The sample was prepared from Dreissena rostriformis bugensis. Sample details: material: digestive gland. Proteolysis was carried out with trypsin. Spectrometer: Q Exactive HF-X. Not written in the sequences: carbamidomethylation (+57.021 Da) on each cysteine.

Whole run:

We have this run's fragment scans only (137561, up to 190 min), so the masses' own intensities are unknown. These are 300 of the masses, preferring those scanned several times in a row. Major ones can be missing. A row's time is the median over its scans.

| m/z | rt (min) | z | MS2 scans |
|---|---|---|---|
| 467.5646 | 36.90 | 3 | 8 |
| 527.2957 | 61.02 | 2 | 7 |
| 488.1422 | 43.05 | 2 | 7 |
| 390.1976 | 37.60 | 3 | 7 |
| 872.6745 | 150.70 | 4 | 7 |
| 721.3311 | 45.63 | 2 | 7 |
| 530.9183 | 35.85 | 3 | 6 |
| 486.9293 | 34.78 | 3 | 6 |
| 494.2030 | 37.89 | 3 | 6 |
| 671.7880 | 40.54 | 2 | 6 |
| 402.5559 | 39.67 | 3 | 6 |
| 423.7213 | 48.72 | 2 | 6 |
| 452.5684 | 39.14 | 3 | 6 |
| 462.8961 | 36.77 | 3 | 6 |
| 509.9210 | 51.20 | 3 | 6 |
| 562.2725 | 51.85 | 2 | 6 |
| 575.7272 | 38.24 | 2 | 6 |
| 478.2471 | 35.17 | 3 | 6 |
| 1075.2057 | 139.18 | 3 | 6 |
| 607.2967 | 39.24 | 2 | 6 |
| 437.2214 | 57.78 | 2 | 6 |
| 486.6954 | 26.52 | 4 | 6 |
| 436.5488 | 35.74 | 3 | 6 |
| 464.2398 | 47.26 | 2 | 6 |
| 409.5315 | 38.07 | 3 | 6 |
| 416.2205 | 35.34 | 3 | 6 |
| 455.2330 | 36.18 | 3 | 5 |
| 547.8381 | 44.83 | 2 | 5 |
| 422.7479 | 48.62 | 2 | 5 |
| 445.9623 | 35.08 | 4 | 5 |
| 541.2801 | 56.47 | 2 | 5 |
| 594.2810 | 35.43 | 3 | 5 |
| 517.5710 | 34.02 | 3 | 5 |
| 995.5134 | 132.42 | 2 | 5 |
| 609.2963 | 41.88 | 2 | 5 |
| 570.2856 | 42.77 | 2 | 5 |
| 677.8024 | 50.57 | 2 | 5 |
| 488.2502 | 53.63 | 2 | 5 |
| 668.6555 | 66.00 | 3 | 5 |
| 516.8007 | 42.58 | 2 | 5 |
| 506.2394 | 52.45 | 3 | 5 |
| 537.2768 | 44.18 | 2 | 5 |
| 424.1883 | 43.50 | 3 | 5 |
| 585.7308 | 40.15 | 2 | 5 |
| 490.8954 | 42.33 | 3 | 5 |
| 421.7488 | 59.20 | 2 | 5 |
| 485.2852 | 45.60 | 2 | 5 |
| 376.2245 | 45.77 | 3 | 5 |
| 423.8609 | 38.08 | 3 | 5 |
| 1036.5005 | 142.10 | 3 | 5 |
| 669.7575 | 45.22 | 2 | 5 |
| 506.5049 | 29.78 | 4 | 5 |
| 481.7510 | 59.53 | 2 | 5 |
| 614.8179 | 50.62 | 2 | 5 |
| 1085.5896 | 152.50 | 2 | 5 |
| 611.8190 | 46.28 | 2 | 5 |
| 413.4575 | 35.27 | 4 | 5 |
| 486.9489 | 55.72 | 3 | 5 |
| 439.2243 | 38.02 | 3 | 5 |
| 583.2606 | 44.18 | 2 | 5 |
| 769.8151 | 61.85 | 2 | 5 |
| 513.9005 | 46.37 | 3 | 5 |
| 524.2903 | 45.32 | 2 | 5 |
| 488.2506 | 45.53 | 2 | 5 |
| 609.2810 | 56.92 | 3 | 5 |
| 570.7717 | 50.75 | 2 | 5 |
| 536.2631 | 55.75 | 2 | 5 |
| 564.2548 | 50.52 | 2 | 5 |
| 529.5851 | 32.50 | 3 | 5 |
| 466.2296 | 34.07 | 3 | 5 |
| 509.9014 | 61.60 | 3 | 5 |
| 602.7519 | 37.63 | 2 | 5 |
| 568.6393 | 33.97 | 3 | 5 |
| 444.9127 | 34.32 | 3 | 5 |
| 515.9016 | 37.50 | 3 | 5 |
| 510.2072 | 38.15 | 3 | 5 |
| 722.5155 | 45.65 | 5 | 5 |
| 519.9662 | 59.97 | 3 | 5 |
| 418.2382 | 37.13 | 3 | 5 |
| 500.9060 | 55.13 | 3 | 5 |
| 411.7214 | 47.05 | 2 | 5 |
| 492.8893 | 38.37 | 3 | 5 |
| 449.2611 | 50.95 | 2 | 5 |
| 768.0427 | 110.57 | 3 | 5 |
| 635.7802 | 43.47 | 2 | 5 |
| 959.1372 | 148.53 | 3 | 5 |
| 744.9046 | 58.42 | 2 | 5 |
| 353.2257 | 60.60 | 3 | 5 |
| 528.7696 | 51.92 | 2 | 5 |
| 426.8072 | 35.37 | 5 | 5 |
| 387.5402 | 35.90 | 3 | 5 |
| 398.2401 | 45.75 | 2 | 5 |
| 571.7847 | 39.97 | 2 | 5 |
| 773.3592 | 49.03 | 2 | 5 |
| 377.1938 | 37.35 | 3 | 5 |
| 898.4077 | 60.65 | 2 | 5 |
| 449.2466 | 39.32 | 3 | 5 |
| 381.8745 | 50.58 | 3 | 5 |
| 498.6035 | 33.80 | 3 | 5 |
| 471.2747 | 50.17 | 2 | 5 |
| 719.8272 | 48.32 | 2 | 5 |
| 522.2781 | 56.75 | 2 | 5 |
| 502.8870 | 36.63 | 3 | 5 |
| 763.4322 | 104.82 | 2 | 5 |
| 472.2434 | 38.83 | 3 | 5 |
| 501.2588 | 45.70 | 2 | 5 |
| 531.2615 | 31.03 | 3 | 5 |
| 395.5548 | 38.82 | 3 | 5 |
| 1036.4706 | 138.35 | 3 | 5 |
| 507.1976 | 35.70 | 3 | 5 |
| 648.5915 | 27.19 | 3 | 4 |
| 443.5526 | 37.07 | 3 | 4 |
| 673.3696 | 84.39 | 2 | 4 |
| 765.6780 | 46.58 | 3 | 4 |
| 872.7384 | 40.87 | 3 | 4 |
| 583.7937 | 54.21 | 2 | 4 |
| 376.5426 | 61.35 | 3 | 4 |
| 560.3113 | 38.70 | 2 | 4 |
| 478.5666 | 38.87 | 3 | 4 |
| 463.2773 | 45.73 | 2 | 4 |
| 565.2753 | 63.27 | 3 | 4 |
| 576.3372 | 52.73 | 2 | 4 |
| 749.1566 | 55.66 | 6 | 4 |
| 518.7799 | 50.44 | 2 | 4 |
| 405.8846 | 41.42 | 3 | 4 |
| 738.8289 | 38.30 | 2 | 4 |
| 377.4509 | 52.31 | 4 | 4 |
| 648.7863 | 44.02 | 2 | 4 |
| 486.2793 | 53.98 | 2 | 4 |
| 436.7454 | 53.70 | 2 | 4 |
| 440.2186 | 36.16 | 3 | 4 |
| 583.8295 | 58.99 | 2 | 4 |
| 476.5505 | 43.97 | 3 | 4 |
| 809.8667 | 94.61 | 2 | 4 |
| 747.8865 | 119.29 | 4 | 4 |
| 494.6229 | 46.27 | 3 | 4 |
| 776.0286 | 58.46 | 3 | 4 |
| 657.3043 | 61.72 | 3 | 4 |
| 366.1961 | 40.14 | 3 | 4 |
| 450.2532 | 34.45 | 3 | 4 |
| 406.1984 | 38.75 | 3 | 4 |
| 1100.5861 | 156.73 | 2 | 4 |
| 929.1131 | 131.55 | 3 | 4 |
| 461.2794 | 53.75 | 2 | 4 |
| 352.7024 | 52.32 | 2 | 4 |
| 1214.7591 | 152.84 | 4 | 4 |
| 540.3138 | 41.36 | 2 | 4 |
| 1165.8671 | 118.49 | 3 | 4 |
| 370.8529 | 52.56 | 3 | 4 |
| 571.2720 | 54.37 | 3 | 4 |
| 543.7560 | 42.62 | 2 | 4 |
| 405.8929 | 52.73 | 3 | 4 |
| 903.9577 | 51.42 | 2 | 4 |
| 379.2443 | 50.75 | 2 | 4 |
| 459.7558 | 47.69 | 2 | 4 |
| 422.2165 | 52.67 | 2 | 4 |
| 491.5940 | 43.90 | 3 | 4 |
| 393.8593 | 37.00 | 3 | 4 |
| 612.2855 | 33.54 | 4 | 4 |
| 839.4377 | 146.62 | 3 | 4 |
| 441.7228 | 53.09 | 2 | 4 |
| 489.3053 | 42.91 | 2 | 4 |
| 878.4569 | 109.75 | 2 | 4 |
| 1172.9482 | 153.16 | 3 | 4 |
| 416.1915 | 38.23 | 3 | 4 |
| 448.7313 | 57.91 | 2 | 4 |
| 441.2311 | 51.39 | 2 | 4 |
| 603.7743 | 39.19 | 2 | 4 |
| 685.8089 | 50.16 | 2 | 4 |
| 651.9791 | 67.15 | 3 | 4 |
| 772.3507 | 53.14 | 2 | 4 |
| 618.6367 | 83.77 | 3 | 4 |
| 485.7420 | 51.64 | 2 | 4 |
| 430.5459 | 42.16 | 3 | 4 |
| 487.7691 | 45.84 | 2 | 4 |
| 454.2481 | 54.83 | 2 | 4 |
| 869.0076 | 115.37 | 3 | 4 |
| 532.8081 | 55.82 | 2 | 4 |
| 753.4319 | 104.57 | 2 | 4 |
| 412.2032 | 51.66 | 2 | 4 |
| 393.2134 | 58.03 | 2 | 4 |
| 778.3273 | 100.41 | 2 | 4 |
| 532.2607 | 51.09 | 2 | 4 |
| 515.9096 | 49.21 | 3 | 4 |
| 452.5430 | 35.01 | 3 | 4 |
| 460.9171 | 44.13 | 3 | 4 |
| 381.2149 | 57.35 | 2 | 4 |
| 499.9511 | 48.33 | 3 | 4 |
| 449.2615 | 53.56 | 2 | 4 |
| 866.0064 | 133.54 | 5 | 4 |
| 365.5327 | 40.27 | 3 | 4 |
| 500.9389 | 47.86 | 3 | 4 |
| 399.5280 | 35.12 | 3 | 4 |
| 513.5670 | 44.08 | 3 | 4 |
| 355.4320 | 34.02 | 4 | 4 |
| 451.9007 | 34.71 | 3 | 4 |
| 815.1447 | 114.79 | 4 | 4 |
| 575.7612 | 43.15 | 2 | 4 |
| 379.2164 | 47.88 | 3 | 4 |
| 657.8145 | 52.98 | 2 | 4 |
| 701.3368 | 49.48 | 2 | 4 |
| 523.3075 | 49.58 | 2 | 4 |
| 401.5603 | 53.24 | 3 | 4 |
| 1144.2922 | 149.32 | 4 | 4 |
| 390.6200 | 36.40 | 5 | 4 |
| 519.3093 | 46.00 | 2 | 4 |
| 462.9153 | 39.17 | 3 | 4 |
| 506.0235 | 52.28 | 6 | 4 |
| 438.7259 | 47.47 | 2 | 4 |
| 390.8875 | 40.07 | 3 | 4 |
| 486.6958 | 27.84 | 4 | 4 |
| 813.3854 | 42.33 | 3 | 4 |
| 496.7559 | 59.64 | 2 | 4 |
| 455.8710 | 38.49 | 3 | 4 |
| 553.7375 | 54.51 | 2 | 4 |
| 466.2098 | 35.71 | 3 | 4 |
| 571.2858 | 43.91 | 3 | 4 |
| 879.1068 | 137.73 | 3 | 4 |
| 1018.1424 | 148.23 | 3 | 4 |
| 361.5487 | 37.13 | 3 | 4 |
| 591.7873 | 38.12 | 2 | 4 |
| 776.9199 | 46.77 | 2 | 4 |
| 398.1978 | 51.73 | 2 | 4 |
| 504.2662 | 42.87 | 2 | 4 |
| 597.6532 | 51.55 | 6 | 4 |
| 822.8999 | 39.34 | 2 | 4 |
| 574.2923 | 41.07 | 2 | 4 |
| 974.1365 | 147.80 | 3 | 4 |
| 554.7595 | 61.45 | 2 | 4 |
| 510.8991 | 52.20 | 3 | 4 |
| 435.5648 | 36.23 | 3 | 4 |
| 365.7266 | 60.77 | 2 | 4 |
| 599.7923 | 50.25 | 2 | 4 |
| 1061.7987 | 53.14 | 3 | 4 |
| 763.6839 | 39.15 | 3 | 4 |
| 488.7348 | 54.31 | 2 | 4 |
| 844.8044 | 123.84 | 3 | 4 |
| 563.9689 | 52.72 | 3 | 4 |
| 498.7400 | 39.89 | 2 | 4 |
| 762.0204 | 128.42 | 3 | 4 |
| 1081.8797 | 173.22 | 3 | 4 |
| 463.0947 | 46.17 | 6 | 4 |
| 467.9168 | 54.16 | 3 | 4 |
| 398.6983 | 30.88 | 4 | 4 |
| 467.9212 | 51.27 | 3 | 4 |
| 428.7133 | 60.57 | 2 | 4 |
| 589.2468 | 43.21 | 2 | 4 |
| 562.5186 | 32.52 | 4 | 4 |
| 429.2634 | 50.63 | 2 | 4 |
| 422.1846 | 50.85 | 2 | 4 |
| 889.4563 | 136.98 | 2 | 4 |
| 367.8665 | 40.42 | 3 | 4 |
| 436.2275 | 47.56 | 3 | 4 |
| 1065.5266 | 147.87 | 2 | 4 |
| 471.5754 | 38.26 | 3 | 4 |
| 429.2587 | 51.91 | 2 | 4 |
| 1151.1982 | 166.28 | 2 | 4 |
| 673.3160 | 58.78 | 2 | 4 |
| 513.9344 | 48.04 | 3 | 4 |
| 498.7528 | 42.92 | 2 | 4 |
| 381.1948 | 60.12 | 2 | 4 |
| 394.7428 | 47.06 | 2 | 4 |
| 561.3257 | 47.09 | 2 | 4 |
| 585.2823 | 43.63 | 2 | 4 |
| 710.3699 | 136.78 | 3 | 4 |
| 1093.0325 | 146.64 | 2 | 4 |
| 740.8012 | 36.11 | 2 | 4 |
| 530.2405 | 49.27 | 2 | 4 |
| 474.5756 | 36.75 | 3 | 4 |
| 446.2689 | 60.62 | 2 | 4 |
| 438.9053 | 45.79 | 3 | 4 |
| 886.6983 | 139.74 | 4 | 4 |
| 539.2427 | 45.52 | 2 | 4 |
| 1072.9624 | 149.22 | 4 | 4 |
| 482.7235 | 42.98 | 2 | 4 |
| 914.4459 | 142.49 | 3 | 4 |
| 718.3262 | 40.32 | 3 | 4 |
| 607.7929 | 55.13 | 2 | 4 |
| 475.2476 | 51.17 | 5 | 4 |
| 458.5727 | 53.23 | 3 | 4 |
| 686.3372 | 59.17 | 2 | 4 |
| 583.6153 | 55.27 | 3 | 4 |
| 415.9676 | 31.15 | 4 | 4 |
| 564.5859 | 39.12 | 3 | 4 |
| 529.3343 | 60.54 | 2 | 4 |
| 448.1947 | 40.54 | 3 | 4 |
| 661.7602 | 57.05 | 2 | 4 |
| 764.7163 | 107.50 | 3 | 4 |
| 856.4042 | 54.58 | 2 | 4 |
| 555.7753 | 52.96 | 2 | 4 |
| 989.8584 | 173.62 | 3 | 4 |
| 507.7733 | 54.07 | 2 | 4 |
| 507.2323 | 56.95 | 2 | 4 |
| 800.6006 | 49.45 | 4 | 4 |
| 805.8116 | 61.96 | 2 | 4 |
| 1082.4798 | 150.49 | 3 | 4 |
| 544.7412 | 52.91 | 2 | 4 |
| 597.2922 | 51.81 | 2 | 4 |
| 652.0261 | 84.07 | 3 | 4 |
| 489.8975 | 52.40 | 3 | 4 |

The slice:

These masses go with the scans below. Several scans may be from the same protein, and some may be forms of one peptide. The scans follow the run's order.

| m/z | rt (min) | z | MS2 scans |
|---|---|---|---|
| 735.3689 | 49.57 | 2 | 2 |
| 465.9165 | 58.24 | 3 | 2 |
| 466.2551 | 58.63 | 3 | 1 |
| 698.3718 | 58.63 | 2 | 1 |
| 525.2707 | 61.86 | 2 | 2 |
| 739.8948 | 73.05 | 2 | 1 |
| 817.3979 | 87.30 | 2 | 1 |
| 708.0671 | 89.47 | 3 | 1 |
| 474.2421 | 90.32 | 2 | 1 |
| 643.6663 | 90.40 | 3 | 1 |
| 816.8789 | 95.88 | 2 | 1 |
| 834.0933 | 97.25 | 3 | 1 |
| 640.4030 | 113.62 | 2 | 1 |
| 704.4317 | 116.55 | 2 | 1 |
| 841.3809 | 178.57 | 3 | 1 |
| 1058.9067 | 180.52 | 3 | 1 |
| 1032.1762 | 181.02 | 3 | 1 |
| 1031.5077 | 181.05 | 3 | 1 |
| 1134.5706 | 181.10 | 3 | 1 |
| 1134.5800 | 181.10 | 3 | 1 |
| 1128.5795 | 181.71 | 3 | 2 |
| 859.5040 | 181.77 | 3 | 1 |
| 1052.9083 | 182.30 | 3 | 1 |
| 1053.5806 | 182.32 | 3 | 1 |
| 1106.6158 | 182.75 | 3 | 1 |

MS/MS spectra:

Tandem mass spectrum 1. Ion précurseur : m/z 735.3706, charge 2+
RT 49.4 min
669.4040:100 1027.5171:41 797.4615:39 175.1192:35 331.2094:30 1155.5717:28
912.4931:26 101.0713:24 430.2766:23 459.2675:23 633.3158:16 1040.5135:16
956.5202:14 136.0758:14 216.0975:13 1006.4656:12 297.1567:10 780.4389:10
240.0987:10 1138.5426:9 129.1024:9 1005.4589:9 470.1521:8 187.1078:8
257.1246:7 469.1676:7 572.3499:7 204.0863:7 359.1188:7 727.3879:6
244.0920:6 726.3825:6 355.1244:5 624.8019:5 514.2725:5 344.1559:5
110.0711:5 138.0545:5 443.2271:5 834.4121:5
Best match: VSQQDDQPIQGVR, probability 99%
Protein: CD109 antigen (DPMN_108528, A0A9D4K9B4, Dreissena polymorpha)
What each peak is:
101.0713,imm. Q
175.1192,y1
187.1078,b2
216.0975,SQ internal
244.0920,QD internal
257.1246,QQ internal
297.1567,b3-H2O
331.2094,y3
344.1559,SQQ internal
359.1188,QDD internal
443.2271,b4
459.2675,y4
572.3499,y5
633.3158,y11-H2O²⁺
669.4040,y6
780.4389,y7-NH3
797.4615,y7
912.4931,y8
1027.5171,y9
1138.5426,y10-NH3
1155.5717,y10

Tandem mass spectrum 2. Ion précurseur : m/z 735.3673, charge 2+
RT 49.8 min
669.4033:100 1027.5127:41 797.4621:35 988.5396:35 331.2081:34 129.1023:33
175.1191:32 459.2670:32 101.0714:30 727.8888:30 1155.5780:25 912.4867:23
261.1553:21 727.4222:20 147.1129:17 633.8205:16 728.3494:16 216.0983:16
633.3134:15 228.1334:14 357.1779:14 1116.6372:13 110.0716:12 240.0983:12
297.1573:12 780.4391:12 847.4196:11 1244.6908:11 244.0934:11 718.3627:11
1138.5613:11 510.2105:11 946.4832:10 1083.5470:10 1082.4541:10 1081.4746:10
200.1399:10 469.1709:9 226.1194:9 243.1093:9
Same precursor as scan 1 and at about the same time. The peaks in common include scan 1's y1, y3, y4, y6, y7, y8, y9 and y10.
Best match: VSQQDDQPIQGVR, probability 99%
Protein: CD109 antigen (DPMN_108528, A0A9D4K9B4, Dreissena polymorpha)
What each peak is:
101.0714,imm. Q
175.1191,y1
216.0983,SQ internal
226.1194,QP internal
244.0934,QD internal
297.1573,b3-H2O
331.2081,y3
459.2670,y4
633.3134,y11-H2O²⁺
633.8205,y11-H2O²⁺+i
669.4033,y6
780.4391,y7-NH3
797.4621,y7
912.4867,y8
1027.5127,y9
1155.5780,y10

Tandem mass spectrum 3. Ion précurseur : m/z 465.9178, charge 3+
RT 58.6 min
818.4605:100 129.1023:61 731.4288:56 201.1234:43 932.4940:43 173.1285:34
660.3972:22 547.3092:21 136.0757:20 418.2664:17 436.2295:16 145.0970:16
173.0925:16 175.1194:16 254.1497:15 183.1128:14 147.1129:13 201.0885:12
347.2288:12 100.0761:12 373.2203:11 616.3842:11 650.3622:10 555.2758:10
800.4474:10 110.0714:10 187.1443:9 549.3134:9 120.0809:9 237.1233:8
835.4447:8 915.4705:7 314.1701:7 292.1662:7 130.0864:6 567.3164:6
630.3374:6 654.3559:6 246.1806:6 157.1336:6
Best match: ATYKPGQTINFR, probability 99%
Protein: CD109 antigen (DPMN_108528, A0A9D4K9B4, Dreissena polymorpha)
What each peak is:
120.0809,imm. F
136.0757,imm. Y
145.0970,a2
173.0925,b2
175.1194,y1
436.2295,y3
549.3134,y4
650.3622,y5
835.4447,y7
915.4705,y8-NH3
932.4940,y8

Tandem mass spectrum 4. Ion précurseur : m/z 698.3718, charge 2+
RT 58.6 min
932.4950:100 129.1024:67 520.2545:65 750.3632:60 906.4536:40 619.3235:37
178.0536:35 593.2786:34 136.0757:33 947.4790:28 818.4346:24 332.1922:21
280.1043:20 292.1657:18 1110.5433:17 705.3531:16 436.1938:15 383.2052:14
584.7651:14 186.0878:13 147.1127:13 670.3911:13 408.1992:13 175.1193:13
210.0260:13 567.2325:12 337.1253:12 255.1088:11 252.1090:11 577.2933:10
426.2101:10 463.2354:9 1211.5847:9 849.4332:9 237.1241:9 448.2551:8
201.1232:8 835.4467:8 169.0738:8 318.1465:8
The same neutral mass as scan 3, in a different charge state and at about the same time. The peaks in common include scan 3's y1, y7 and y8.
Best match: ATYKPGQTINFR, probability 75% or something unlisted, probability 25%
Protein: CD109 antigen (DPMN_108528, A0A9D4K9B4, Dreissena polymorpha), if the peptide is right
What each peak is:
136.0757,imm. Y
175.1193,y1
318.1465,b3-H2O
835.4467,y7
932.4950,y8
Another precursor seems to contribute: ANTYELQESSVR, 2+, precursor 698.84. Ions: b2 186.0878, y4 448.2551, y5 577.2933, y6 705.3531, y7 818.4346, y8 947.4790, y9 1110.5433, y10 1211.5847

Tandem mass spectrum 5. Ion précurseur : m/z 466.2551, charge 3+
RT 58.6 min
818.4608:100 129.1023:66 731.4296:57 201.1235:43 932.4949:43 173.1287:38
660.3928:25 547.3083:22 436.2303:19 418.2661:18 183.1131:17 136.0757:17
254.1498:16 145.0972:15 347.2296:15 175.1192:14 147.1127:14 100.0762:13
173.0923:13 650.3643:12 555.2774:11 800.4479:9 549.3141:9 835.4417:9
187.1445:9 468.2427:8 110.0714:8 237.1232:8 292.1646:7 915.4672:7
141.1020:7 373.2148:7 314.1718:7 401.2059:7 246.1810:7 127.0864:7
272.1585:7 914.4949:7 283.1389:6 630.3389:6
Best match: ATYKPGQTINFR with an M+1 precursor, probability 90%
Protein: CD109 antigen (DPMN_108528, A0A9D4K9B4, Dreissena polymorpha)
What each peak is:
136.0757,imm. Y
145.0972,a2
173.0923,b2
175.1192,y1
283.1389,PGQ internal
436.2303,y3
549.3141,y4
650.3643,y5
835.4417,y7
915.4672,y8-NH3
932.4949,y8

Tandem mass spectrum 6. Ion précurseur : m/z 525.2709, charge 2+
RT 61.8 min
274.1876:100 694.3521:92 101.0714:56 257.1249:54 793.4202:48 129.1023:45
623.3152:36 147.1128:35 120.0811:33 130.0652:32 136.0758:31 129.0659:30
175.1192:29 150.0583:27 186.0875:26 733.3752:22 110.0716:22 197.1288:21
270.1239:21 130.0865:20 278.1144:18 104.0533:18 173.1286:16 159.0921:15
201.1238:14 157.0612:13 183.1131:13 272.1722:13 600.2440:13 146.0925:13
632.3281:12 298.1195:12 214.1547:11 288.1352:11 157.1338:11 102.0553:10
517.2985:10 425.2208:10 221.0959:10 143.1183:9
Best match: AGQVASFDVR, probability 99%
Protein: CD109 antigen (DPMN_108528, A0A9D4K9B4, Dreissena polymorpha)
What each peak is:
101.0714,a2
120.0811,imm. F
129.0659,b2
175.1192,y1
186.0875,GQ internal
257.1249,b3
274.1876,y2
623.3152,y5
694.3521,y6
793.4202,y7

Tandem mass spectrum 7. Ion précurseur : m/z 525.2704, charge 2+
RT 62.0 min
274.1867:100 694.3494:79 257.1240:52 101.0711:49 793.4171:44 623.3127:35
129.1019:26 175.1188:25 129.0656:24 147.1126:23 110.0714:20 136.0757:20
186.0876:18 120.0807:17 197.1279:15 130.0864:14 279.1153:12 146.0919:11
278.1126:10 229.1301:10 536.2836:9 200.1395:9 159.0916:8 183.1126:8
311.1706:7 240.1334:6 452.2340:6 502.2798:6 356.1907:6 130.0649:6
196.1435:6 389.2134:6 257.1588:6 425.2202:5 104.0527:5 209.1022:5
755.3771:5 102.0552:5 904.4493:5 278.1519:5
Same precursor as scan 6 and at about the same time. The peaks in common include that scan's b2, b3, y1, y2, y5, y6 and y7.
Best match: AGQVASFDVR, probability 99%
Protein: CD109 antigen (DPMN_108528, A0A9D4K9B4, Dreissena polymorpha)
What each peak is:
101.0711,a2
120.0807,imm. F
129.0656,b2
175.1188,y1
186.0876,GQ internal
229.1301,a3
257.1240,b3
257.1588,y2-NH3
274.1867,y2
356.1907,b4
389.2134,y3
452.2340,y8-H2O²⁺
536.2836,y4
623.3127,y5
694.3494,y6
793.4171,y7
904.4493,y8-NH3

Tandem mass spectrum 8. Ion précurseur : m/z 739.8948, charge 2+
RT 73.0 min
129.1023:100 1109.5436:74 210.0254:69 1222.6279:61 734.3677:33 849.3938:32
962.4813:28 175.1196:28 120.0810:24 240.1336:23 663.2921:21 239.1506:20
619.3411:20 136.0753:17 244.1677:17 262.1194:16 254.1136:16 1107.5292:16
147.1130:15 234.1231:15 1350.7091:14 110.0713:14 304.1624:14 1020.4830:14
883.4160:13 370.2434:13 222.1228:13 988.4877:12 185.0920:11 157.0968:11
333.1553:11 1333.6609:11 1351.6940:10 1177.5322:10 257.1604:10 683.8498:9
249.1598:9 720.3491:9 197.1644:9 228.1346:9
Best match: KQIFIDDETLTR, probability 99%
Protein: CD109 antigen (DPMN_108528, A0A9D4K9B4, Dreissena polymorpha)
What each peak is:
120.0810,imm. F
175.1196,y1
239.1506,b2-H2O
240.1336,b2-NH3
257.1604,b2
370.2434,b3
619.3411,y5
734.3677,y6
849.3938,y7
962.4813,y8
1109.5436,y9
1222.6279,y10
1333.6609,y11-NH3
1350.7091,y11

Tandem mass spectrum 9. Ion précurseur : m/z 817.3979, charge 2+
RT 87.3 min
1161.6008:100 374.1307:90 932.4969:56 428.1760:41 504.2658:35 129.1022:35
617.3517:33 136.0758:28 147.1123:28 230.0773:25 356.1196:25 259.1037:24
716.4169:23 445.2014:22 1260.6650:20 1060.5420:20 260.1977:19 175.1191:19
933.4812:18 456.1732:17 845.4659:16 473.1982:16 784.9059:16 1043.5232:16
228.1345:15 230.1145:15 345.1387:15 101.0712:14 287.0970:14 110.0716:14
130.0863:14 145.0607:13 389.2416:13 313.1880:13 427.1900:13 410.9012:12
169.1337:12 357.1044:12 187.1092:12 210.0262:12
Best match: SGNDVTQSEVIDELK, probability 99%
Protein: CD109 antigen (DPMN_108528, A0A9D4K9B4, Dreissena polymorpha)
What each peak is:
101.0712,imm. Q
129.1022,y1-H2O
130.0863,y1-NH3
145.0607,b2
147.1123,y1
230.0773,ND internal
230.1145,TQ internal
259.1037,b3
260.1977,y2
287.0970,GND internal
345.1387,QSE internal
356.1196,b4-H2O
357.1044,b4-NH3
374.1307,b4
389.2416,y3
445.2014,a5
456.1732,b5-NH3
473.1982,b5
504.2658,y4
617.3517,y5
716.4169,y6
845.4659,y7
932.4969,y8
1043.5232,y9-NH3
1060.5420,y9
1161.6008,y10
1260.6650,y11

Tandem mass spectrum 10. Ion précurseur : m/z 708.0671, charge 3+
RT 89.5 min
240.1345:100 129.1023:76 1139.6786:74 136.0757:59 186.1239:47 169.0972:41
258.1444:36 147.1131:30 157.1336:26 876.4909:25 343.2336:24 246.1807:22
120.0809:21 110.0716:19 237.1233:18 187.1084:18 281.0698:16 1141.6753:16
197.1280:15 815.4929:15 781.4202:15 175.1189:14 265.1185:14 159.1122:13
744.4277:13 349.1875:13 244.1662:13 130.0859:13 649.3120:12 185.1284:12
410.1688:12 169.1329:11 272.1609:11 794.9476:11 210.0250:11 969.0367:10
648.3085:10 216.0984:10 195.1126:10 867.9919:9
Best match: VSAIYTYGKPVQGTANLIVK, probability 90%
Protein: a variant or close relative of CD109 antigen (DPMN_108528, A0A9D4K9B4, Dreissena polymorpha)
What each peak is:
129.1023,y1-H2O
130.0859,y1-NH3
136.0757,imm. Y
147.1131,y1
157.1336,AI-CO internal
159.1122,a2
169.0972,b2-H2O
169.1329,PV-CO internal
185.1284,AI internal
186.1239,GK internal
187.1084,b2
197.1280,PV internal
237.1233,YT-CO internal
240.1345,b3-H2O
246.1807,y2
258.1444,b3
265.1185,YT internal
272.1609,SAI internal
349.1875,YGK internal
744.4277,y14²⁺
794.9476,y15²⁺
815.4929,y8
867.9919,y16-NH3²⁺
876.4909,y16²⁺
1139.6786,y11

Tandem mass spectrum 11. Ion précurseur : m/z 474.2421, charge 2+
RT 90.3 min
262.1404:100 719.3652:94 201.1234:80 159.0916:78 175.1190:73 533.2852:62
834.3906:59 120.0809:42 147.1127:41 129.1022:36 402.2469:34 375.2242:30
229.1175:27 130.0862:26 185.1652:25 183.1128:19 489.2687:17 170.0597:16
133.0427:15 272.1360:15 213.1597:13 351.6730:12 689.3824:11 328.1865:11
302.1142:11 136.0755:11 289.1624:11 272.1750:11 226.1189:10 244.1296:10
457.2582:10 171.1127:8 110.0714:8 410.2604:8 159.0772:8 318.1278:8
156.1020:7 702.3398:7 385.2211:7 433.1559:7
Best match: IDWMINR, probability 99%
Protein: CD109 antigen (DPMN_108528, A0A9D4K9B4, Dreissena polymorpha)
What each peak is:
159.0916,imm. W
175.1190,y1
201.1234,a2
229.1175,b2
272.1360,y2-NH3
289.1624,y2
302.1142,DW internal
318.1278,WM internal
351.6730,y5-NH3²⁺
385.2211,y3-NH3
402.2469,y3
433.1559,DWM internal
533.2852,y4
702.3398,y5-NH3
719.3652,y5
834.3906,y6

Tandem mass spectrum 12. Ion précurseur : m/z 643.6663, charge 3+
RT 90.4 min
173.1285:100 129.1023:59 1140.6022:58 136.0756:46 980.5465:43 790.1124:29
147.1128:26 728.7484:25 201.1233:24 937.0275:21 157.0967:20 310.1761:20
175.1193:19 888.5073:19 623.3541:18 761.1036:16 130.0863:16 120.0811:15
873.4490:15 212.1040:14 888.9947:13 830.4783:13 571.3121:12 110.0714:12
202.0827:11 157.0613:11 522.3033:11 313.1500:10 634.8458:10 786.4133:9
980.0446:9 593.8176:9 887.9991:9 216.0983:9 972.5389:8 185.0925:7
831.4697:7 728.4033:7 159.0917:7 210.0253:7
Best match: SNPNTFKPGLSYTAYLR, probability 99%
Protein: CD109 antigen (DPMN_108528, A0A9D4K9B4, Dreissena polymorpha)
What each peak is:
120.0811,imm. F
136.0756,imm. Y
175.1193,y1
202.0827,b2
313.1500,PNT internal
522.3033,y4
623.3541,y5
634.8458,y11²⁺
786.4133,y6
873.4490,y7
1140.6022,y10

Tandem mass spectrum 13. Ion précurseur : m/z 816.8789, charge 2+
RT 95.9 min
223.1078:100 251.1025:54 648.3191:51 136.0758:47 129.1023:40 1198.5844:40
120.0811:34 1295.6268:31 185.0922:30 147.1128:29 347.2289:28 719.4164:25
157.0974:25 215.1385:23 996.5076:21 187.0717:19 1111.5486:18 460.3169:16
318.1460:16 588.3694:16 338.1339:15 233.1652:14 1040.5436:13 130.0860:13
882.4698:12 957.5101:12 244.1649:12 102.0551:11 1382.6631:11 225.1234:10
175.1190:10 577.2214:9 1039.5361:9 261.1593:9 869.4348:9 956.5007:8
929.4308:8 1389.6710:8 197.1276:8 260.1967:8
Best match: SYSPSDNYMQLSLK, probability 99%
Protein: CD109 antigen (DPMN_108528, A0A9D4K9B4, Dreissena polymorpha) (or a close relative)
What each peak is:
129.1023,y1-H2O
130.0860,y1-NH3
136.0758,imm. Y
147.1128,y1
157.0974,SP-CO internal
185.0922,SP internal
223.1078,a2
251.1025,b2
260.1967,y2
338.1339,b3
347.2289,y3
460.3169,y4
577.2214,PSDNY internal
588.3694,y5
648.3191,y11²⁺
719.4164,y6
882.4698,y7
996.5076,y8
1111.5486,y9
1198.5844,y10
1295.6268,y11
1382.6631,y12

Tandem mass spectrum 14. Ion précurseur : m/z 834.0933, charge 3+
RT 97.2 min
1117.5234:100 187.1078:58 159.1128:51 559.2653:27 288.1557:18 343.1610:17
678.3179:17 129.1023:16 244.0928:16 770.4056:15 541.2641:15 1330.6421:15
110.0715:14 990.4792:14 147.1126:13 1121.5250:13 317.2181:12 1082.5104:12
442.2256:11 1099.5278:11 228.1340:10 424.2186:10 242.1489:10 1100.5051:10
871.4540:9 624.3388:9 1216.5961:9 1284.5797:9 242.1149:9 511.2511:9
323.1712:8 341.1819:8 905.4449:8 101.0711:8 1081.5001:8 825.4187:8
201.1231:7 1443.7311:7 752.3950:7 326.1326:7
Best match: SVTPGSVTSIQINVPDNLHSGSYK, probability 90%
Protein: CD109 antigen (DPMN_108528, A0A9D4K9B4, Dreissena polymorpha)
What each peak is:
101.0711,imm. Q
110.0715,imm. H
129.1023,y1-H2O
147.1126,y1
159.1128,a2
187.1078,b2
201.1231,VT internal
228.1340,IN internal
242.1149,PGS internal
242.1489,IQ internal
288.1557,b3
341.1819,PGSV internal
424.2186,b5-H2O
442.2256,b5
511.2511,b6-H2O
541.2641,y5
559.2653,y10²⁺
678.3179,y6
905.4449,y8
1099.5278,y10-H2O
1100.5051,y10-NH3
1117.5234,y10
1216.5961,y11
1330.6421,y12
1443.7311,y13
Another precursor seems to contribute: QDVMTGIDSMHYMGGGTNTADGLK, 3+, precursor 833.70. Ions: b2 244.0928, y3 317.2181, b3 343.1610, y11 990.4792, y12 1121.5250, y13 1284.5797

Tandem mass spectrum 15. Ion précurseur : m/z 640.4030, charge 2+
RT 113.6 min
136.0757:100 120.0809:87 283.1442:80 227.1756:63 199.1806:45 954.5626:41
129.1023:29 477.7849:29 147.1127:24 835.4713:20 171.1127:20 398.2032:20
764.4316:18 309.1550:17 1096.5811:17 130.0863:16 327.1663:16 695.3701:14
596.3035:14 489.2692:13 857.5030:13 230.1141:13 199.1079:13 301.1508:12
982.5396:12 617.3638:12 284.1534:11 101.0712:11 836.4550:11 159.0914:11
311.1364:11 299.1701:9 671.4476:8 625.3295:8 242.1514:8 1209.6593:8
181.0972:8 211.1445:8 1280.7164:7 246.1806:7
Best match: LIVPGEAGLAVLK, probability 90%
Protein: Uncharacterized protein (DPMN_136062, A0A9D4FZ50, Dreissena polymorpha)
What each peak is:
129.1023,y1-H2O
130.0863,y1-NH3
147.1127,y1
199.1806,a2
227.1756,b2
242.1514,AGL internal
477.7849,y10²⁺
671.4476,y7
857.5030,y9
954.5626,y10

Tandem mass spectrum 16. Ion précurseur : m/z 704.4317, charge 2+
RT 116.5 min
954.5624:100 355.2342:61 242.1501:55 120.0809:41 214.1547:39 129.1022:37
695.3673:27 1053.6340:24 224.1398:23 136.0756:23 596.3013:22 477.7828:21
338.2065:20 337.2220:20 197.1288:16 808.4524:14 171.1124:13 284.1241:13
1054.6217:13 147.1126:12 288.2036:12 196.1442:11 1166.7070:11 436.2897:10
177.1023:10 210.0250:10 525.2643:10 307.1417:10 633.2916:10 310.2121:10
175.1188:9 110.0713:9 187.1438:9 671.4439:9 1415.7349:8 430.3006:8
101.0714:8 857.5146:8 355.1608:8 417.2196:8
Compared with scan 15, the neutral mass is about 128.06 Da heavier. The peaks in common include scan 15's y1, y7, y9, y10 and y10²⁺. Shifted by that mass: that scan's b2 to 355.2342 (b3 here).
Best match: QLIVPGEAGLAVLK, probability 99%
Protein: Uncharacterized protein (DPMN_136062, A0A9D4FZ50, Dreissena polymorpha)
What each peak is:
101.0714,a1
129.1022,y1-H2O
147.1126,y1
171.1124,GL internal
197.1288,VP internal
214.1547,a2
224.1398,b2-H2O
242.1501,b2
284.1241,PGE internal
310.2121,IVP internal
337.2220,b3-H2O
338.2065,b3-NH3
355.1608,PGEA internal
355.2342,b3
430.3006,y4
436.2897,b4-H2O
477.7828,y10²⁺
525.2643,PGEAGL internal
671.4439,y7
808.4524,b8
857.5146,y9
954.5624,y10
1053.6340,y11
1166.7070,y12

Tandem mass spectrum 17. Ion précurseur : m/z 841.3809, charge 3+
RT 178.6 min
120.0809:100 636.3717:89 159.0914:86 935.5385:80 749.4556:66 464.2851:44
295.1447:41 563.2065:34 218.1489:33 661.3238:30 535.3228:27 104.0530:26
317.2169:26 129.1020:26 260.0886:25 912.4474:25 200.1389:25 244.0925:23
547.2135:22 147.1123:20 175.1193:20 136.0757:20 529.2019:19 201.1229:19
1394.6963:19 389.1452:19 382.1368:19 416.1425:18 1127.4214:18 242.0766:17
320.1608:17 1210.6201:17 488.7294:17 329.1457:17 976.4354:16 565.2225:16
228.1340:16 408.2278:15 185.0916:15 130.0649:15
Best match: DGSFSAFGDQDPSGSMWLTAFVAK with an M+1 precursor, probability 98%
Protein: CD109 antigen (DPMN_108528, A0A9D4K9B4, Dreissena polymorpha)
What each peak is:
104.0530,imm. M
120.0809,imm. F
129.1020,y1-H2O
147.1123,y1
159.0914,imm. W
185.0916,PS internal
200.1389,y2-H2O
201.1229,y2-NH3
218.1489,y2
242.0766,b3-H2O
244.0925,DQ internal
260.0886,b3
317.2169,y3
320.1608,TAF internal
329.1457,PSGS internal
389.1452,b4-H2O
416.1425,GDQD internal
464.2851,y4
535.3228,y5
547.2135,b6-H2O
565.2225,b6
636.3717,y6
749.4556,y7
935.5385,y8
1127.4214,b11
1210.6201,y11
1394.6963,y13

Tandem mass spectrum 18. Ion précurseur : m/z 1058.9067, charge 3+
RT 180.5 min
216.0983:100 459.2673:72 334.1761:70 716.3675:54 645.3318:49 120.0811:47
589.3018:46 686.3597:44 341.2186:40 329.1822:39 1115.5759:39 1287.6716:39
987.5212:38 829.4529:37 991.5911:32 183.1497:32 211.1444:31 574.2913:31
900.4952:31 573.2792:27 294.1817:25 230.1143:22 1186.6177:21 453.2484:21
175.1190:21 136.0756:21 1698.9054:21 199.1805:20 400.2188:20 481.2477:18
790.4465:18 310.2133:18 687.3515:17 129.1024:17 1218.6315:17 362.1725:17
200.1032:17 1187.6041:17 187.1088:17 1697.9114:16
Best match: SVFFPIVPASLGM[Oxidation]IPLTVTAQSALAADGVQR with an M+2 precursor, probability 80% or SVFFPIVP[Oxidation]ASLGMIPLTVTAQSALAADGVQR with an M+2 precursor, probability 15%
Protein: a variant or close relative of CD109 antigen (DPMN_108528, A0A9D4K9B4, Dreissena polymorpha)
What each peak is for the first candidate:
120.0811,imm. F
175.1190,y1
183.1497,PI-CO internal
187.1088,b2
200.1032,AQ internal
211.1444,PI internal
216.0983,QS internal
310.2133,PIV internal
329.1822,ASLG internal
334.1761,b3
400.2188,VTAQ internal
453.2484,a4
459.2673,y4
481.2477,b4
574.2913,y5
645.3318,y6
716.3675,y7
790.4465,b7
829.4529,y8
900.4952,y9
987.5212,y10
1115.5759,y11
1186.6177,y12
1287.6716,y13
1697.9114,y17
1698.9054,y17+i

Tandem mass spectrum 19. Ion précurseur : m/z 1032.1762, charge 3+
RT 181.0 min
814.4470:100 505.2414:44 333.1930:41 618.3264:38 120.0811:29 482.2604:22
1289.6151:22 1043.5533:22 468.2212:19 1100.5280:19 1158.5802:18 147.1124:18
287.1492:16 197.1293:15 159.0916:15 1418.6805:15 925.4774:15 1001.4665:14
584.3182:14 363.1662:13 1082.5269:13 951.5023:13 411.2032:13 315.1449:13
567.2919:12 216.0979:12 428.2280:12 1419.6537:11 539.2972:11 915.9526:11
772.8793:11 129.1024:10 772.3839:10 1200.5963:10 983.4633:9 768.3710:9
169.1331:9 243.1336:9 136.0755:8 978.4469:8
Best match: QWLGVSDASGVVTNFLEMDTQPVLGDWK with an M+2 precursor, probability 95%
Protein: a variant or close relative of CD109 antigen (DPMN_108528, A0A9D4K9B4, Dreissena polymorpha)
What each peak is:
120.0811,imm. F
129.1024,y1-H2O
147.1124,y1
159.0916,imm. W
169.1331,PV-CO internal
197.1293,PV internal
216.0979,y3-NH3²⁺
243.1336,LE internal
287.1492,a2
315.1449,b2
333.1930,y2
363.1662,TNF internal
411.2032,b3-NH3
428.2280,b3
468.2212,b4-NH3
482.2604,PVLGD internal
505.2414,y4
567.2919,b5-NH3
584.3182,b5
618.3264,y5
768.3710,b7-H2O
814.4470,y7
925.4774,y8-NH3
983.4633,b10-H2O
1001.4665,b10
1043.5533,y9
1082.5269,b11-H2O
1100.5280,b11
1158.5802,y10
1289.6151,y11
1418.6805,y12

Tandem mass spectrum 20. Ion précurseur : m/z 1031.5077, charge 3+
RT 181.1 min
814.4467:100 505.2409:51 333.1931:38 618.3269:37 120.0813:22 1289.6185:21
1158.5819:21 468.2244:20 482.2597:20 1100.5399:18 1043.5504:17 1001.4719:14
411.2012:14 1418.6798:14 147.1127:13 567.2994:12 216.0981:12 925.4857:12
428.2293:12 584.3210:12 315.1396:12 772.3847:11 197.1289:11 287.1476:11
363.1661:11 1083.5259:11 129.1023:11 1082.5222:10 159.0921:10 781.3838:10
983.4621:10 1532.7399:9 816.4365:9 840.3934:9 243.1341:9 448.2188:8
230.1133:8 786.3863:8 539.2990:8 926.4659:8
Best match: QWLGVSDASGVVTNFLEMDTQPVLGDWK, probability 99%
Protein: a variant or close relative of CD109 antigen (DPMN_108528, A0A9D4K9B4, Dreissena polymorpha)
What each peak is:
120.0813,imm. F
129.1023,y1-H2O
147.1127,y1
159.0921,imm. W
197.1289,PV internal
216.0981,y3-NH3²⁺
230.1133,TQ internal
243.1341,LE internal
287.1476,a2
333.1931,y2
363.1661,TNF internal
411.2012,b3-NH3
428.2293,b3
448.2188,y3
468.2244,b4-NH3
482.2597,PVLGD internal
505.2409,y4
567.2994,b5-NH3
584.3210,b5
618.3269,y5
786.3863,b7
814.4467,y7
840.3934,b8-NH3
925.4857,y8-NH3
983.4621,b10-H2O
1001.4719,b10
1043.5504,y9
1082.5222,b11-H2O
1083.5259,b11-H2O+i
1100.5399,b11
1158.5819,y10
1289.6185,y11
1418.6798,y12

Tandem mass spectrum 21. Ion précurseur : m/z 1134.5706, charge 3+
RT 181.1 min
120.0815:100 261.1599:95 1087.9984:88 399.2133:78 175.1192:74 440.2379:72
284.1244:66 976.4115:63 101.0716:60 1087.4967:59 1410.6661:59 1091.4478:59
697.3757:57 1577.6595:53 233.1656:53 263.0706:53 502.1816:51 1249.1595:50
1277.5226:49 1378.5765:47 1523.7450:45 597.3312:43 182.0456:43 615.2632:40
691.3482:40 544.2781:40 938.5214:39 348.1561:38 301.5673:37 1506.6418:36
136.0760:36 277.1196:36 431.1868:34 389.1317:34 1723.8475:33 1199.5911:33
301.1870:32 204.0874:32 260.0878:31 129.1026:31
Best match: DM[Oxidation]QGGAASGIGLTAFVLASLLENNDLQGSIHQR with an M+2 precursor, probability 85% or something unlisted, probability 15%
Protein: CD109 antigen (DPMN_108528, A0A9D4K9B4, Dreissena polymorpha)
What each peak is:
101.0716,imm. Q
120.0815,imm. F
175.1192,y1
263.0706,b2
440.2379,y3
697.3757,y6
938.5214,y8
1410.6661,y12
1523.7450,y13
1723.8475,y15

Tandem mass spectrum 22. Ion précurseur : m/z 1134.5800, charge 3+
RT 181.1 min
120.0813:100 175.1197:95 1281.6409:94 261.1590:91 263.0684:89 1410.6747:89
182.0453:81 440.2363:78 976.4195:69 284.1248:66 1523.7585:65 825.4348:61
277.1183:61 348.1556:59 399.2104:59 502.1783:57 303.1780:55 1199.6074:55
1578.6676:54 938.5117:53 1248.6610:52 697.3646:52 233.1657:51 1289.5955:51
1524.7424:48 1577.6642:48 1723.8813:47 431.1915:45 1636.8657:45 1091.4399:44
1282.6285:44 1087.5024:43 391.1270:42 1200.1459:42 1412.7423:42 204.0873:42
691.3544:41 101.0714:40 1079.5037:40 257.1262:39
Best match: DM[Oxidation]QGGAASGIGLTAFVLASLLENNDLQGSIHQR with an M+2 precursor, probability 90%
Protein: CD109 antigen (DPMN_108528, A0A9D4K9B4, Dreissena polymorpha)
What each peak is:
101.0714,imm. Q
120.0813,imm. F
175.1197,y1
257.1262,GGAA internal
263.0684,b2
303.1780,y2
391.1270,b3
440.2363,y3
697.3646,y6
825.4348,y7
938.5117,y8
1248.6610,y23²⁺
1281.6409,y11
1410.6747,y12
1412.7423,y27²⁺
1523.7585,y13
1636.8657,y14
1723.8813,y15

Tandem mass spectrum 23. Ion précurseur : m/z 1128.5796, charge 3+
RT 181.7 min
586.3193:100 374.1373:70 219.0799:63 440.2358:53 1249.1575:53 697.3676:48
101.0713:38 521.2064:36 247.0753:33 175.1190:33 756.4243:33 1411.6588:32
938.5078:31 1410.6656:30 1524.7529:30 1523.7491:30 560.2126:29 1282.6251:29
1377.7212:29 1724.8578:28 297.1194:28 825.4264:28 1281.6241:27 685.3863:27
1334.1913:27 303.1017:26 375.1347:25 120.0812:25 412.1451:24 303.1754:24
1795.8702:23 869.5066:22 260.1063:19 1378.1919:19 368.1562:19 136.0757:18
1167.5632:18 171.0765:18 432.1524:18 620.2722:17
Best match: DMQGGAASGIGLTAFVLASLLENNDLQGSIHQR, probability 90%
Protein: CD109 antigen (DPMN_108528, A0A9D4K9B4, Dreissena polymorpha)
What each peak is:
101.0713,imm. Q
120.0812,imm. F
175.1190,y1
219.0799,a2
247.0753,b2
260.1063,MQ internal
303.1754,y2
375.1347,b3
432.1524,b4
440.2358,y3
560.2126,b6
697.3676,y6
825.4264,y7
938.5078,y8
1167.5632,y10
1281.6241,y11
1282.6251,y11+i
1410.6656,y12
1411.6588,y12+i
1523.7491,y13
1524.7529,y13+i

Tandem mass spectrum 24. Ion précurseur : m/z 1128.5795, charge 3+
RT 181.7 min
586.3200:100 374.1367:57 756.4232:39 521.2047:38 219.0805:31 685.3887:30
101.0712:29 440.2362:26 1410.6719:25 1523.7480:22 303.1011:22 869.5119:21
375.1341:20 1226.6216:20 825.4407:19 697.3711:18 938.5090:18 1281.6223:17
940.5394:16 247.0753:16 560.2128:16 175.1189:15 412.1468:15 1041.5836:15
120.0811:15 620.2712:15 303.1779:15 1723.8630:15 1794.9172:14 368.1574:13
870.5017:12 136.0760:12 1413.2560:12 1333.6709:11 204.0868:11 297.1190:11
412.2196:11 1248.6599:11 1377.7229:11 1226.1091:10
Same precursor as scan 23 and at about the same time. Recurring here: scan 23's y2, y3, y6, y7, y8, y11, y12 and y13.
Best match: DMQGGAASGIGLTAFVLASLLENNDLQGSIHQR, probability 90%
Protein: CD109 antigen (DPMN_108528, A0A9D4K9B4, Dreissena polymorpha)
What each peak is:
101.0712,imm. Q
120.0811,imm. F
175.1189,y1
219.0805,a2
247.0753,b2
303.1779,y2
375.1341,b3
440.2362,y3
560.2128,b6
697.3711,y6
825.4407,y7
938.5090,y8
1248.6599,y23²⁺
1281.6223,y11
1410.6719,y12
1523.7480,y13
1723.8630,y15
1794.9172,y16

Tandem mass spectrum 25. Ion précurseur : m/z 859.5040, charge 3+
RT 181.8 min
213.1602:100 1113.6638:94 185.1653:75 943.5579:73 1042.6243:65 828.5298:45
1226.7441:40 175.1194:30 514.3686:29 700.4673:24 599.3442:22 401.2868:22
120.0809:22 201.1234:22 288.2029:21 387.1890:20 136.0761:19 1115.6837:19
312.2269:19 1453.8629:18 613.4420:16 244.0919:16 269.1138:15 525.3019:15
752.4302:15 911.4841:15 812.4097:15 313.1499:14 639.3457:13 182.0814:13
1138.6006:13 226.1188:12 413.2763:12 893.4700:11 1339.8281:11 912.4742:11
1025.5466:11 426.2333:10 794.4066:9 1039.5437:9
Best match: VIVTADPQSLVNLLAVDQSVLLLR, probability 80% or VIVTADPQSIVNLLAVDQSVLLLR, probability 15%
Protein: CD109 antigen (DPMN_108528, A0A9D4K9B4, Dreissena polymorpha)
What each peak is for the first candidate:
175.1194,y1
185.1653,a2
201.1234,VT internal
213.1602,b2
226.1188,PQ internal
244.0919,DQ internal
288.2029,y2
312.2269,b3
313.1499,PQS internal
387.1890,VTAD internal
401.2868,y3
413.2763,b4
426.2333,PQSL internal
514.3686,y4
525.3019,PQSLV internal
599.3442,b6
613.4420,y5
639.3457,PQSLVN internal
700.4673,y6
828.5298,y7
893.4700,b9-H2O
911.4841,b9
943.5579,y8
1042.6243,y9
1113.6638,y10
1226.7441,y11
1339.8281,y12
1453.8629,y13

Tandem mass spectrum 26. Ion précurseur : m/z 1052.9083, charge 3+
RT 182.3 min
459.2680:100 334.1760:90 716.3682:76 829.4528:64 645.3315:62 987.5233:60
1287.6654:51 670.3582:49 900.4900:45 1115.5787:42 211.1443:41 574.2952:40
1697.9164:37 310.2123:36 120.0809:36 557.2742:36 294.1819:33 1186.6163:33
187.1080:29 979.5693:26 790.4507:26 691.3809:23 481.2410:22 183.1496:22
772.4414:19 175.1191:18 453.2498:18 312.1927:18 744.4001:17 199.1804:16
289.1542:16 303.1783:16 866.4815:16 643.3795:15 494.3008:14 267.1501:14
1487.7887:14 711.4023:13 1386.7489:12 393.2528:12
Best match: SVFFPIVPASLGMIPLTVTAQSALAADGVQR, probability 99%
Protein: a variant or close relative of CD109 antigen (DPMN_108528, A0A9D4K9B4, Dreissena polymorpha)
What each peak is:
120.0809,imm. F
175.1191,y1
183.1496,PI-CO internal
187.1080,b2
211.1443,PI internal
294.1819,PLT-H2O internal
303.1783,y2
310.2123,PIV internal
312.1927,PLT internal
334.1760,b3
453.2498,a4
459.2680,y4
481.2410,b4
557.2742,PASLGM internal
574.2952,y5
645.3315,y6
691.3809,b6
716.3682,y7
744.4001,y15²⁺
772.4414,b7-H2O
790.4507,b7
829.4528,y8
900.4900,y9
987.5233,y10
1115.5787,y11
1186.6163,y12
1287.6654,y13
1487.7887,y15
1697.9164,y17

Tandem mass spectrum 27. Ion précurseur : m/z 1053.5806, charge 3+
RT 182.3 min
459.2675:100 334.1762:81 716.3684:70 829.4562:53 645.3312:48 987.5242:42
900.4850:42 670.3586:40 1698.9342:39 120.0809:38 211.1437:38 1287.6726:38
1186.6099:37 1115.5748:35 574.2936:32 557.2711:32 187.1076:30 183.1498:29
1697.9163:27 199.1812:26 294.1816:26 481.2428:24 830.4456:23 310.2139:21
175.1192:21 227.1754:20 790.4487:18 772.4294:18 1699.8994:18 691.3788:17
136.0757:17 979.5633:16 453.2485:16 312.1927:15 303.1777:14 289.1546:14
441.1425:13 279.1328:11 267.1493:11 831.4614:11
Best match: SVFFPIVPASLGMIPLTVTAQSALAADGVQR with an M+2 precursor, probability 99%
Protein: a variant or close relative of CD109 antigen (DPMN_108528, A0A9D4K9B4, Dreissena polymorpha)
What each peak is:
120.0809,imm. F
175.1192,y1
183.1498,PI-CO internal
187.1076,b2
211.1437,PI internal
294.1816,PLT-H2O internal
303.1777,y2
310.2139,PIV internal
312.1927,PLT internal
334.1762,b3
453.2485,a4
459.2675,y4
481.2428,b4
557.2711,y5-NH3
574.2936,y5
645.3312,y6
691.3788,b6
716.3684,y7
790.4487,b7
829.4562,y8
900.4850,y9
987.5242,y10
1115.5748,y11
1186.6099,y12
1287.6726,y13
1697.9163,y17
1698.9342,y17+i

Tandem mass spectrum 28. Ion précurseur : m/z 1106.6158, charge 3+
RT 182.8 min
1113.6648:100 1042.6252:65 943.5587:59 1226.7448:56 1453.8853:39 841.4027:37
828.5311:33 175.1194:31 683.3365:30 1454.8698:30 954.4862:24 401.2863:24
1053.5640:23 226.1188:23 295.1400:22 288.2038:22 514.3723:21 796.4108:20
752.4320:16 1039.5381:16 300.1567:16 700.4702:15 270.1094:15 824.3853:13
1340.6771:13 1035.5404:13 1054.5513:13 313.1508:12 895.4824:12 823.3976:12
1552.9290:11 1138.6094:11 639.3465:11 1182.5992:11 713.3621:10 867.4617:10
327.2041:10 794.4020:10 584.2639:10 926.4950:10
Best match: AAPGDNVNVIVTADPQSLVNLLAVDQSVLLLR with an M+3 precursor, probability 55% or AAPGDNVN[Deamidated]VIVTADPQSLVNLLAVDQSVLLLR with an M+2 precursor, probability 15% or AAPGDNVNVIVTADPQSIVNLLAVDQSVLLLR with an M+3 precursor, probability 10% or AAPGDN[Deamidated]VNVIVTADPQSLVNLLAVDQSVLLLR with an M+2 precursor, probability 5% or something unlisted, probability 15%
Protein: CD109 antigen (DPMN_108528, A0A9D4K9B4, Dreissena polymorpha)
What each peak is for the first candidate:
175.1194,y1
226.1188,PQ internal
270.1094,PGD internal
288.2038,y2
295.1400,PQS-H2O internal
313.1508,PQS internal
327.2041,NVI internal
401.2863,y3
514.3723,y4
639.3465,PQSLVN internal
700.4702,y6
828.5311,y7
943.5587,y8
1042.6252,y9
1113.6648,y10
1226.7448,y11
1453.8853,y13
1552.9290,y14

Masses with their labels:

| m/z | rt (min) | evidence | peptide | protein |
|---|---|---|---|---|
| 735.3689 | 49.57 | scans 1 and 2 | VSQQDDQPIQGVR | CD109 antigen (A0A9D4K9B4) |
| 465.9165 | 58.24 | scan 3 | ATYKPGQTINFR | CD109 antigen (A0A9D4K9B4) |
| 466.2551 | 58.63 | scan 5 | ATYKPGQTINFR with an M+1 precursor | CD109 antigen (A0A9D4K9B4) |
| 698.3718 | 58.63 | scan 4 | ATYKPGQTINFR (uncertain) | CD109 antigen (A0A9D4K9B4), if the peptide is right |
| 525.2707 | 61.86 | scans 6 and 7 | AGQVASFDVR | CD109 antigen (A0A9D4K9B4) |
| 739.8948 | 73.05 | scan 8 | KQIFIDDETLTR | CD109 antigen (A0A9D4K9B4) |
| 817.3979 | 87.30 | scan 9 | SGNDVTQSEVIDELK | CD109 antigen (A0A9D4K9B4) |
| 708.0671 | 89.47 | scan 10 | VSAIYTYGKPVQGTANLIVK | a variant or close relative of CD109 antigen (A0A9D4K9B4) |
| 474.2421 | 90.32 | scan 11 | IDWMINR | CD109 antigen (A0A9D4K9B4) |
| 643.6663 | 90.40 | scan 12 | SNPNTFKPGLSYTAYLR | CD109 antigen (A0A9D4K9B4) |
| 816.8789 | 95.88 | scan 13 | SYSPSDNYMQLSLK | CD109 antigen (A0A9D4K9B4) (or a close relative) |
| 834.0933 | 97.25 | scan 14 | SVTPGSVTSIQINVPDNLHSGSYK | CD109 antigen (A0A9D4K9B4) |
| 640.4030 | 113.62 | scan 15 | LIVPGEAGLAVLK | Uncharacterized protein (A0A9D4FZ50) |
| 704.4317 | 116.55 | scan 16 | QLIVPGEAGLAVLK | Uncharacterized protein (A0A9D4FZ50) |
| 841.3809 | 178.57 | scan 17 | DGSFSAFGDQDPSGSMWLTAFVAK with an M+1 precursor | CD109 antigen (A0A9D4K9B4) |
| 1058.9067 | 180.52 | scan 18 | SVFFPIVPASLGM[Oxidation]IPLTVTAQSALAADGVQR with an M+2 precursor (site uncertain) | a variant or close relative of CD109 antigen (A0A9D4K9B4) |
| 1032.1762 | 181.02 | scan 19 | QWLGVSDASGVVTNFLEMDTQPVLGDWK with an M+2 precursor | a variant or close relative of CD109 antigen (A0A9D4K9B4) |
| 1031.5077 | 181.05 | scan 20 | QWLGVSDASGVVTNFLEMDTQPVLGDWK | a variant or close relative of CD109 antigen (A0A9D4K9B4) |
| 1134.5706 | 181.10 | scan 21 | DM[Oxidation]QGGAASGIGLTAFVLASLLENNDLQGSIHQR with an M+2 precursor | CD109 antigen (A0A9D4K9B4) |
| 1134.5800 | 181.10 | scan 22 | DM[Oxidation]QGGAASGIGLTAFVLASLLENNDLQGSIHQR with an M+2 precursor | CD109 antigen (A0A9D4K9B4) |
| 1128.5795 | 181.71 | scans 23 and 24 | DMQGGAASGIGLTAFVLASLLENNDLQGSIHQR | CD109 antigen (A0A9D4K9B4) |
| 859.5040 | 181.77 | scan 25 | VIVTADPQSLVNLLAVDQSVLLLR (I or L uncertain) | CD109 antigen (A0A9D4K9B4) |
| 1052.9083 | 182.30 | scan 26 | SVFFPIVPASLGMIPLTVTAQSALAADGVQR | a variant or close relative of CD109 antigen (A0A9D4K9B4) |
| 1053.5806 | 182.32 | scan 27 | SVFFPIVPASLGMIPLTVTAQSALAADGVQR with an M+2 precursor | a variant or close relative of CD109 antigen (A0A9D4K9B4) |
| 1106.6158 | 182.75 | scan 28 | AAPGDNVNVIVTADPQSLVNLLAVDQSVLLLR with an M+3 precursor (I or L uncertain) | CD109 antigen (A0A9D4K9B4) |

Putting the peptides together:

- Scans 1, 2, 3, 5, 6, 7, 8, 9, 10, 11, 12, 13, 14, 17, 18, 19, 20, 21, 22, 23, 24, 25, 26, 27 and 28: 16 peptides of CD109 antigen (DPMN_108528, A0A9D4K9B4, Dreissena polymorpha) or of its close relatives. Scan 4 may belong here too.
- Scans 15 and 16: 2 peptides of Uncharacterized protein (DPMN_136062, A0A9D4FZ50, Dreissena polymorpha). These scans cover residues 416-429 of its 581 residues.